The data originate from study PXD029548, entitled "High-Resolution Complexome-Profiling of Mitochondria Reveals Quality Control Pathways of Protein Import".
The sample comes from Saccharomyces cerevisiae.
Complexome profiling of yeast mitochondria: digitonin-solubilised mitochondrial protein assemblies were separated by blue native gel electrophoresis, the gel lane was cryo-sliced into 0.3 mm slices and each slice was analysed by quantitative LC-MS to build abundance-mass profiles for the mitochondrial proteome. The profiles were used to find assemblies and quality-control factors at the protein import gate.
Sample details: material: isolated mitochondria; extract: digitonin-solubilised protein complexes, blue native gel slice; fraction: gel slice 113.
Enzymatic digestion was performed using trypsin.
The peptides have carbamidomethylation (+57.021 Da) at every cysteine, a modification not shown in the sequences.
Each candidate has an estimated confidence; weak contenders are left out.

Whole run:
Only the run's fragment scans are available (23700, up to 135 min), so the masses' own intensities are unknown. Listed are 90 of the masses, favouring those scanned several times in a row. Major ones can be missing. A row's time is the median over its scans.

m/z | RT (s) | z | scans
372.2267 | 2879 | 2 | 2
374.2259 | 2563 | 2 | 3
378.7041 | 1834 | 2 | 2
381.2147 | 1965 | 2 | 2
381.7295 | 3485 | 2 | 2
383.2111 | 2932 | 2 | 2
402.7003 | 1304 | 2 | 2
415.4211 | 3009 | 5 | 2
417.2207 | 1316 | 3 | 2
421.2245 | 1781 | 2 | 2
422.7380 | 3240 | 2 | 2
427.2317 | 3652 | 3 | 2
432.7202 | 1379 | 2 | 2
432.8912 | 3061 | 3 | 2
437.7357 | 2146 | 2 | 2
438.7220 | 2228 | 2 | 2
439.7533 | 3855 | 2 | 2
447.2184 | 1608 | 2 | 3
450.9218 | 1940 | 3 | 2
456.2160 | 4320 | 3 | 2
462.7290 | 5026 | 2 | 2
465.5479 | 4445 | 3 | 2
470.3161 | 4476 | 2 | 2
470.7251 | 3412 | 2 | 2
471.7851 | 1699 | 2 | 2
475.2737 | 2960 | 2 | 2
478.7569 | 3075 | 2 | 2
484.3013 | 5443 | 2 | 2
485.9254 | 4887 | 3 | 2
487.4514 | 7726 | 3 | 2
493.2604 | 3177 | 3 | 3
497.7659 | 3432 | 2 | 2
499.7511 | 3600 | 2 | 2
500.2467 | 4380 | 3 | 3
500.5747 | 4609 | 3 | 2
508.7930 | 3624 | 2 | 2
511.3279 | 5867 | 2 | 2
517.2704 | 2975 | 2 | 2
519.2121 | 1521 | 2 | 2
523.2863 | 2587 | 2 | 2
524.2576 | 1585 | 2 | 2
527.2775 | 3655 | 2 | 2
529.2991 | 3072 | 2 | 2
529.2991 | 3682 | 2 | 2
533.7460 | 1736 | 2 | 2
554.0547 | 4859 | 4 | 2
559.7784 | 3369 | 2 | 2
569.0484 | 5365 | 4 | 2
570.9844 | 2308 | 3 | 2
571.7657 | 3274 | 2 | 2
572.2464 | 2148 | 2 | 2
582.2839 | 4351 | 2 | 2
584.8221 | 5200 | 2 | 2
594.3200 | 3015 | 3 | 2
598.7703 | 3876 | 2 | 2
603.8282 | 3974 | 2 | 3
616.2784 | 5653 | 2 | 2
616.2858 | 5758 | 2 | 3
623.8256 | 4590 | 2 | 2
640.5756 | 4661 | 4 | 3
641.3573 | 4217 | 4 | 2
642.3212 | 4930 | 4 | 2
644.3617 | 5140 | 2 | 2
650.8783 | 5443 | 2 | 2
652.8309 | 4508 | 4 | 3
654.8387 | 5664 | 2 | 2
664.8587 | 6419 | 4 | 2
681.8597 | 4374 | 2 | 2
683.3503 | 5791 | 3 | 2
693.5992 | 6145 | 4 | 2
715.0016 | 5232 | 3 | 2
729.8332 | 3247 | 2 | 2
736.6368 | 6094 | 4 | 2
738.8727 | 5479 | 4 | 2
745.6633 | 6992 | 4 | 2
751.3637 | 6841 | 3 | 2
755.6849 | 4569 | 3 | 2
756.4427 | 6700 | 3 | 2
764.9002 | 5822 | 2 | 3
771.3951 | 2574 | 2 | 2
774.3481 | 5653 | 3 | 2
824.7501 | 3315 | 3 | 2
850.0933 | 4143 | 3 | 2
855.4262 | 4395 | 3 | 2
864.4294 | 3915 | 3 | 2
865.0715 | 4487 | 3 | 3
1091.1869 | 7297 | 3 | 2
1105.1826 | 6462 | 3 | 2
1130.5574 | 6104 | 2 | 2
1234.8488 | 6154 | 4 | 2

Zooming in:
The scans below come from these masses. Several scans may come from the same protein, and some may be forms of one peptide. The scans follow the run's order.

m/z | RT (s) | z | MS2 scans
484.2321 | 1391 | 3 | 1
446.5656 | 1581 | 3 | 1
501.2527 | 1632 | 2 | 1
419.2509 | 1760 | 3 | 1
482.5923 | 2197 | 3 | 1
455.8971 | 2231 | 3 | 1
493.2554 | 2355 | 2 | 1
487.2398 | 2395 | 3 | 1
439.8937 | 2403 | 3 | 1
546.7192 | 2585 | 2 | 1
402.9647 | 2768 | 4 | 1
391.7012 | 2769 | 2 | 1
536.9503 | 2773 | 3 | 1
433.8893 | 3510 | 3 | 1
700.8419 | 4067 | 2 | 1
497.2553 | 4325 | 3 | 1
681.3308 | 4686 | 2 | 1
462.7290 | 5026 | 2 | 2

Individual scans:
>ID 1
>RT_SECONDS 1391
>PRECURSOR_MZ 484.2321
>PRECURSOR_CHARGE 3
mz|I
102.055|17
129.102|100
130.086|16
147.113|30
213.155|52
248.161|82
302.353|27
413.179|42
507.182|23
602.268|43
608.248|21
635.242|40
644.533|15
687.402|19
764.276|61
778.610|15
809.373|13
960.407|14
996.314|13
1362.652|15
Matched peaks:
mz,ion
102.055,imm E
129.102,y1-H2O
130.086,y1-NH3
147.113,y1
248.161,y2
507.182,b4
602.268,b10^2+
635.242,b5
687.402,y6
764.276,b6
960.407,b8
Candidate: (pyro)-QEEHQEPVKDTK
How sure: almost certain

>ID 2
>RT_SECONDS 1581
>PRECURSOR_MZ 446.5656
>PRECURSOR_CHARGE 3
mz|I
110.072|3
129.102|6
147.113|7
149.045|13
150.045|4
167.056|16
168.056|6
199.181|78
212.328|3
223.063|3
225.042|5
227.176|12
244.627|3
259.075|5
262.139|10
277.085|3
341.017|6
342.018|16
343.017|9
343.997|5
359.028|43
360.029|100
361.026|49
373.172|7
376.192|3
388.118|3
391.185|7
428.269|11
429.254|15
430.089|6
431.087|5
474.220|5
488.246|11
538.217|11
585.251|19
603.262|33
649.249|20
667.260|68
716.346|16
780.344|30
Matched peaks:
mz,ion
110.072,imm H
244.627,y4^2+
376.192,b6^2+
488.246,y4
Candidate: HIQKEDVPSER
How sure: about even
Probable second peptide in the scan: LIEM(ox)EDK/2 at m/z 447.22, with y1 147.113, b2 227.176, y2 262.139, y3 391.185, y4 538.217, y5 667.260, y6 780.344

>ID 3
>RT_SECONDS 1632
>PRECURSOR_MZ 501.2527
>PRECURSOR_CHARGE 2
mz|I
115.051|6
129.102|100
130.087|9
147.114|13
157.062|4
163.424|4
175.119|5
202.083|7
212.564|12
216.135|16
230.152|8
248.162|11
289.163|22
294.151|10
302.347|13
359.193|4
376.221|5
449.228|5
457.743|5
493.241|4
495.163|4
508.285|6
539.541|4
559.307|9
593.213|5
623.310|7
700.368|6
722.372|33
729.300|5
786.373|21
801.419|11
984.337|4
Matched peaks:
mz,ion
129.102,y1-H2O
130.087,y1-NH3
147.114,y1
216.135,b2
230.152,y2-CH4SO
294.151,y2
449.228,y7-NH3^2+
457.743,y7^2+
508.285,y4
623.310,y5
722.372,y6-CH4SO
786.373,y6
Candidate: SKYDTIM(ox)K
How sure: almost certain

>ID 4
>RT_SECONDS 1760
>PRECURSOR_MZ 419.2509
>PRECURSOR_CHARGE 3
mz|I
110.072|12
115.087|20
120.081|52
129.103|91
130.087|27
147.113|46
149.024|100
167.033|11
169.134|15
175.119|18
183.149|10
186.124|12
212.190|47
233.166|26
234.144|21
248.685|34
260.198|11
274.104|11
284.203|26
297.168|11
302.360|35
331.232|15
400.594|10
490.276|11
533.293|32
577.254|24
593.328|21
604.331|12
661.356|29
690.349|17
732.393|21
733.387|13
Matched peaks:
mz,ion
129.103,y1-H2O
130.087,y1-NH3
147.113,y1
186.124,b2
260.198,y2
274.104,int(ASD)
331.232,y3
533.293,y5
604.331,y6
661.356,y7
732.393,y8
Candidate: GKKPIAGASDALK
How sure: almost certain

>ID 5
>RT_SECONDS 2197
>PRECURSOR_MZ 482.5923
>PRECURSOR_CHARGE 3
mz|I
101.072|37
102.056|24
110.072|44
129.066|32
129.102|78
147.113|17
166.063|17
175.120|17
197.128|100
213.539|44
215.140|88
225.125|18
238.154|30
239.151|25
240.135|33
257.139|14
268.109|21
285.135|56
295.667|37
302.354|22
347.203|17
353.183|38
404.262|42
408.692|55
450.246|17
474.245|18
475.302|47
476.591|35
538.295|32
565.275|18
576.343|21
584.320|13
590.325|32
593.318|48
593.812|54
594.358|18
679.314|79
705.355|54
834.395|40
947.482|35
Matched peaks:
mz,ion
101.072,imm Q
102.056,a1
129.102,y1-H2O
147.113,y1
215.140,a2
225.125,b2-H2O
238.154,y4^2+
295.667,y5^2+
353.183,y6^2+
404.262,y3
408.692,y7-H2O^2+
474.245,y8^2+
475.302,y4
476.591,precursor-H2O^3+
538.295,y9^2+
590.325,y5
593.318,y10-H2O^2+
593.812,y10-NH3^2+
594.358,b5-H2O
705.355,y6
834.395,y7
947.482,y8
Candidate: EIQKLEDDATRK
How sure: almost certain

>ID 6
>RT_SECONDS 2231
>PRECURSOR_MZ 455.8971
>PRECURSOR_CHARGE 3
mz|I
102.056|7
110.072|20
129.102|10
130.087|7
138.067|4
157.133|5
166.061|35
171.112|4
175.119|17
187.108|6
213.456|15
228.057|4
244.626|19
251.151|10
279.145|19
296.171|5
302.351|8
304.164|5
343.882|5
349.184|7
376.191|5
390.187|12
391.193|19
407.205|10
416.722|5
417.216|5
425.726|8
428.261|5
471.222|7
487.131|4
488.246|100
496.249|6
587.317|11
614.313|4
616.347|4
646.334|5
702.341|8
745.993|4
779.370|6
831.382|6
Matched peaks:
mz,ion
102.056,imm E
110.072,imm H
138.067,a1
166.061,b1
175.119,y1
244.626,y4^2+
251.151,a2
279.145,b2
304.164,y2
390.187,b6^2+
391.193,y3
407.205,b3
471.222,y4-NH3
488.246,y4
587.317,y5
646.334,b5-H2O
702.341,y6
779.370,b6
831.382,y7
Candidate: (fo)-HIQKEDVPSER
How sure: highly likely

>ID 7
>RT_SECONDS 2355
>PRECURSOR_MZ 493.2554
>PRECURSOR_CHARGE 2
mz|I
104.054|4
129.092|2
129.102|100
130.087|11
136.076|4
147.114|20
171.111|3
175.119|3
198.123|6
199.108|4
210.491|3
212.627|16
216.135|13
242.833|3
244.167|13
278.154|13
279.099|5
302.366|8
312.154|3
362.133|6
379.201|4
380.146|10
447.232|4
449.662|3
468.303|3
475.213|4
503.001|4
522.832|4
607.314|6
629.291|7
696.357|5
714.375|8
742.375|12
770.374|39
Compared with scan 3, this peptide measures about 15.99 Da lighter. Shared peaks include that scan's b2 and y1. Shifted by that mass: that scan's y2 to 278.154, y5 to 607.314, y6 to 770.374.
Matched peaks:
mz,ion
104.054,imm M
129.102,y1-H2O
130.087,y1-NH3
136.076,imm Y
147.114,y1
198.123,b2-H2O
199.108,b2-NH3
216.135,b2
278.154,y2
362.133,int(YDT-H2O)
379.201,b3
380.146,int(YDT)
607.314,y5
770.374,y6
Candidate: SKYDTIMK
How sure: almost certain

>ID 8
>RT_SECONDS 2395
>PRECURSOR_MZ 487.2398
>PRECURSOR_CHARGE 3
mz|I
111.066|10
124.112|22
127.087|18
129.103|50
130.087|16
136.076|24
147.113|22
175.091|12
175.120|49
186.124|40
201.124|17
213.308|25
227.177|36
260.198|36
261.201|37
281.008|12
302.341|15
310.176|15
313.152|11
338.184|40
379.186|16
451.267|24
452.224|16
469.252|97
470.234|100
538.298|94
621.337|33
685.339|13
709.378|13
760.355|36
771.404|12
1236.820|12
Matched peaks:
mz,ion
136.076,imm Y
175.120,y1
338.184,y2
379.186,b7-H2O^2+
451.267,y3
538.298,y4
621.337,y5-CH4SO
685.339,y5
Candidate: KAM(ox)LNNSM(ox)SLYR
How sure: highly likely

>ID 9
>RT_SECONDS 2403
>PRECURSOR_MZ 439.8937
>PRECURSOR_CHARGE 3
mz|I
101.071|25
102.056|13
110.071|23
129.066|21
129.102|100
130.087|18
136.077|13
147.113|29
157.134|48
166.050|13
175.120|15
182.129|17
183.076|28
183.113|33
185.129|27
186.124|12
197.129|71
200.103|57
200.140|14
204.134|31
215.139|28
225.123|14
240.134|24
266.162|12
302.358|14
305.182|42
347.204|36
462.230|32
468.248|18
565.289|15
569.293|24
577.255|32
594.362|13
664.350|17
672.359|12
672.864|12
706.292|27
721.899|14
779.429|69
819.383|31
Relative to scan 5, the neutral mass is about 128.10 Da lighter. Moved by the same mass: that scan's y4 to 347.204 (y3 here), y5 to 462.230 (y4 here), y6 to 577.255 (y5 here), y7 to 706.292 (y6 here), y8 to 819.383 (y7 here).
Matched peaks:
mz,ion
101.071,imm Q
102.056,a1
175.120,y1
215.139,a2
225.123,b2-H2O
347.204,y3
462.230,y4
577.255,y5
594.362,b5-H2O
706.292,y6
819.383,y7
Candidate: EIQKLEDDATR
How sure: almost certain

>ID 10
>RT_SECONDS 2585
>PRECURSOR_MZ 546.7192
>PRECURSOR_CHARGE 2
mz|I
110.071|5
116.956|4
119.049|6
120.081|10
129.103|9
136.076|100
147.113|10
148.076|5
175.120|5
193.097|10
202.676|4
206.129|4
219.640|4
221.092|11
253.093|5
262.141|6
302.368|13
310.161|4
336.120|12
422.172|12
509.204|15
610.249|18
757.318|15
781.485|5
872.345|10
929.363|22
Matched peaks:
mz,ion
120.081,imm F
129.103,y1-H2O
136.076,imm Y
147.113,y1
193.097,a2
221.092,b2
262.141,y2
336.120,b3
422.172,y3
509.204,y4
610.249,y5
757.318,y6
872.345,y7
929.363,y8
Candidate: YGDFTSCDK
How sure: almost certain

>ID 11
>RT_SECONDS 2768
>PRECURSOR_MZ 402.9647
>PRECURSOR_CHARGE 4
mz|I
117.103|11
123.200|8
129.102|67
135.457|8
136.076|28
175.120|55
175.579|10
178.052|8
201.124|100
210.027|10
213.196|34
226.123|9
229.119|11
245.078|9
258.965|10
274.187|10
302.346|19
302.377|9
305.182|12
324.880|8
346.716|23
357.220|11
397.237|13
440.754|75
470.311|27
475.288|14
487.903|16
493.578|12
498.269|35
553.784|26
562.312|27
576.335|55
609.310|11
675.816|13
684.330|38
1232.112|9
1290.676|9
Matched peaks:
mz,ion
175.120,y1
346.716,y5^2+
357.220,b3
397.237,y6^2+
440.754,y7^2+
498.269,y8^2+
553.784,y9-NH3^2+
562.312,y4-NH3
675.816,y11-NH3^2+
684.330,y11^2+
Candidate: IKDEQDSTLTFRR
How sure: almost certain

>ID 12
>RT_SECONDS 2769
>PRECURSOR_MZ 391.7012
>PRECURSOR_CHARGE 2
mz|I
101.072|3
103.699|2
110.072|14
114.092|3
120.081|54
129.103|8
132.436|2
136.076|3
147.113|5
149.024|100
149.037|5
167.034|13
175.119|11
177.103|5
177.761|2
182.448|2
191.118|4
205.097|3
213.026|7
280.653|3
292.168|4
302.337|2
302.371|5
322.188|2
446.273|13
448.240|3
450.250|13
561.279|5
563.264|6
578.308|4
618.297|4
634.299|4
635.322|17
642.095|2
Matched peaks:
mz,ion
101.072,imm Q
120.081,imm F
175.119,y1
177.103,a2
205.097,b2
322.188,y2
450.250,y4
561.279,y5-NH3
578.308,y5
618.297,y6-NH3
635.322,y6
Candidate: FGQGAFR
How sure: almost certain

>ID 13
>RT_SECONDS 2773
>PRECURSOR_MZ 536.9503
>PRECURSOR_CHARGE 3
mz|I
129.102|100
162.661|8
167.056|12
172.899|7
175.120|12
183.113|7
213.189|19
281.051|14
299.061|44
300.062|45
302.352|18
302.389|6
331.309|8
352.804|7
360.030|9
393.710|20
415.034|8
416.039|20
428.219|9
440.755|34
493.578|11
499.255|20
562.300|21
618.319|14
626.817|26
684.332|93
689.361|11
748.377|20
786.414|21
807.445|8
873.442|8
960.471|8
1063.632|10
The same neutral mass as scan 11, in a different charge state and at about the same time. The peaks in common include scan 11's y1, y7^2+ and y11^2+.
Matched peaks:
mz,ion
175.120,y1
440.755,y7^2+
499.255,y12^3+
562.300,y9^2+
626.817,y10^2+
684.332,y11^2+
748.377,y12^2+
Candidate: IKDEQDSTLTFRR
How sure: almost certain

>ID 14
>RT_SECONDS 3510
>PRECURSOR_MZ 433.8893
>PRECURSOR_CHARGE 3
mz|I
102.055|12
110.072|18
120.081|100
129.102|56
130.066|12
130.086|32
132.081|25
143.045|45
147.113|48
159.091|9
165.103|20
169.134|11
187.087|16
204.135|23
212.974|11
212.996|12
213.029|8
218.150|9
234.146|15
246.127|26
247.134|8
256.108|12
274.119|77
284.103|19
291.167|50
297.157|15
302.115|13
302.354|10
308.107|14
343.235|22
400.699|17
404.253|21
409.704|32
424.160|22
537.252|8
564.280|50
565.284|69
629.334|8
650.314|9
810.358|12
Matched peaks:
mz,ion
110.072,imm H
120.081,imm F
129.102,y1-H2O
130.086,y1-NH3
147.113,y1
308.107,b2
343.235,y3
424.160,int(HGND)
629.334,y6
Candidate: FCIIHGNDPVK
How sure: highly likely

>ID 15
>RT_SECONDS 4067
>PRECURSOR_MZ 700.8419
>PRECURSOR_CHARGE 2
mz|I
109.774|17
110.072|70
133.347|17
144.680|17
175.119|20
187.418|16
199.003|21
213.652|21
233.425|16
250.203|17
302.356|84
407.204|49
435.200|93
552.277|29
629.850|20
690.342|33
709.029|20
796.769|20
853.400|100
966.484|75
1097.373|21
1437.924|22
Matched peaks:
mz,ion
110.072,imm H
175.119,y1
407.204,a4
435.200,b4
552.277,y8^2+
690.342,y5
853.400,y6
966.484,y7
Candidate: (pyro)-QSVHLYQNLCR
How sure: almost certain

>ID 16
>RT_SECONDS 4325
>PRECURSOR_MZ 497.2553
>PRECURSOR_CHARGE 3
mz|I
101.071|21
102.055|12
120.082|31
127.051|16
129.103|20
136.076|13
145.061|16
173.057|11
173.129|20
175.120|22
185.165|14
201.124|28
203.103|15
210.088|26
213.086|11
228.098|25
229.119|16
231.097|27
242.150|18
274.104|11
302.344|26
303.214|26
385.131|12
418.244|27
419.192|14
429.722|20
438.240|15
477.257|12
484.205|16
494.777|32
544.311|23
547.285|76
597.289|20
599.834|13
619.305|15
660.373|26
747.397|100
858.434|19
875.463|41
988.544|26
Matched peaks:
mz,ion
101.071,imm Q
102.055,imm E
129.103,y1-H2O
145.061,a2
173.057,b2
173.129,int(SI-CO)
201.124,int(SI)
203.103,int(TE-CO)
213.086,int(TE-H2O)
229.119,int(EV)
231.097,int(TE)
242.150,int(LQ)
274.104,b3
303.214,y2
385.131,b4-H2O
418.244,y3
429.722,y7-NH3^2+
438.240,y7^2+
484.205,b5-H2O
494.777,y8^2+
544.311,y9^2+
547.285,y4
597.289,b6-H2O
599.834,y10-H2O^2+
660.373,y5
747.397,y6
858.434,y7-NH3
875.463,y7
988.544,y8
Candidate: DGTEVLQSIEDRK
How sure: almost certain

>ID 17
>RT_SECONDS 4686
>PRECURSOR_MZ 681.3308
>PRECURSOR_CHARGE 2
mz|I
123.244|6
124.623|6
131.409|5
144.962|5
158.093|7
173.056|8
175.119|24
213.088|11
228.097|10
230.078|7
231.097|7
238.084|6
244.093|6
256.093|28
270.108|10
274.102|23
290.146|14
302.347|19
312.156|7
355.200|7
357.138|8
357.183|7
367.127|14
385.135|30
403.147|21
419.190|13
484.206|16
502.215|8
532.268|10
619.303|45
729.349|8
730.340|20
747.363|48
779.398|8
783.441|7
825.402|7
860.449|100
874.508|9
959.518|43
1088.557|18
Against scan 16, this peptide measures about 128.10 Da lighter. The peaks in common include that scan's b2 and b3. Moved by the same mass: scan 16's y2 to 175.119 (y1 here), y3 to 290.146 (y2 here), y4 to 419.190 (y3 here), y5 to 532.268 (y4 here), y6 to 619.303 (y5 here).
Matched peaks:
mz,ion
158.093,y1-NH3
173.056,b2
175.119,y1
213.088,int(TE-H2O)
231.097,int(TE)
256.093,b3-H2O
274.102,b3
290.146,y2
385.135,b4-H2O
403.147,b4
419.190,y3
484.206,b5-H2O
502.215,b5
532.268,y4
619.303,y5
729.349,y6-H2O
730.340,y6-NH3
747.363,y6
860.449,y7
959.518,y8
1088.557,y9
Candidate: DGTEVLQSIEDR
How sure: almost certain

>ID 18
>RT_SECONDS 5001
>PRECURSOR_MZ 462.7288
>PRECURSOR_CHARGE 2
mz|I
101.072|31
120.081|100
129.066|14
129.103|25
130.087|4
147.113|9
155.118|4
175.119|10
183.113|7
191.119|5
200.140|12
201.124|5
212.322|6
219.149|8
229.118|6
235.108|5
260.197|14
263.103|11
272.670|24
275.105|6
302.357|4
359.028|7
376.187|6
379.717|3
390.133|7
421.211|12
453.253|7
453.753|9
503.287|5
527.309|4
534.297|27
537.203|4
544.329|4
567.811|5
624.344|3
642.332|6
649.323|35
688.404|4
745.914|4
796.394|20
Matched peaks:
mz,ion
101.072,a1
120.081,imm F
129.103,y1-H2O
130.087,y1-NH3
147.113,y1
260.197,y2
390.133,int(MEE)
537.203,int(FMEE)
649.323,y5
796.394,y6
Candidate: QFMEELK
How sure: highly likely

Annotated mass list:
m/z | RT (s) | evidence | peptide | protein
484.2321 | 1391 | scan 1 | (pyro)-QEEHQEPVKDTK | MRPL13
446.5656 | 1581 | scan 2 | HIQKEDVPSER (uncertain) | CSN1S1 of Bos taurus, a contaminant, if the peptide is right
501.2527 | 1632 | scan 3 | SKYDTIM(ox)K | MRPL13
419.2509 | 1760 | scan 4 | GKKPIAGASDALK | YKR070W
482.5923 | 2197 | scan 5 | EIQKLEDDATRK | MRPL13
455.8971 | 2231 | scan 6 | (fo)-HIQKEDVPSER | CSN1S1 of Bos taurus, a contaminant
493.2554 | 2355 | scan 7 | SKYDTIMK | MRPL13
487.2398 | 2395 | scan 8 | KAM(ox)LNNSM(ox)SLYR | SDH2
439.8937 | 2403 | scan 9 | EIQKLEDDATR | MRPL13
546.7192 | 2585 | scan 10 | YGDFTSCDK | EMI1
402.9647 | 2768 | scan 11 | IKDEQDSTLTFRR | SDH2
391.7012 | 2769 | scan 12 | FGQGAFR | YKR070W
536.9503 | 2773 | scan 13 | IKDEQDSTLTFRR | SDH2
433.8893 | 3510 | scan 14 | FCIIHGNDPVK | EMI1
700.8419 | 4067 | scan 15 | (pyro)-QSVHLYQNLCR | MHR1
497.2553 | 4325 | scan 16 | DGTEVLQSIEDRK | SDH2
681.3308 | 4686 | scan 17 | DGTEVLQSIEDR | SDH2
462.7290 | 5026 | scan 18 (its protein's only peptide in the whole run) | QFMEELK | CDC3 (rests on one peptide)

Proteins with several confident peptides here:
- Scans 1, 3, 5, 7 and 9: 4 peptides of Large ribosomal subunit protein mL50 (MRPL13, Q02204). These scans cover residues 48-59 and 237-256 of its 264 residues.
- Scans 4 and 12: 2 peptides of Mitochondrial hydrolase YKR070W (YKR070W, P36151). These scans cover residues 27-39 and 218-224 of its 352 residues.
- Scans 8, 11, 13, 16 and 17: 4 peptides of Succinate dehydrogenase [ubiquinone] iron-sulfur subunit, mitochondrial (SDH2, P21801). These scans cover residues 73-85, 159-171 and 224-235 of its 266 residues.
- Scans 10 and 14: 2 peptides of Early meiotic induction protein 1 (EMI1, Q04406). These scans cover residues 130-138 and 145-155 of its 187 residues.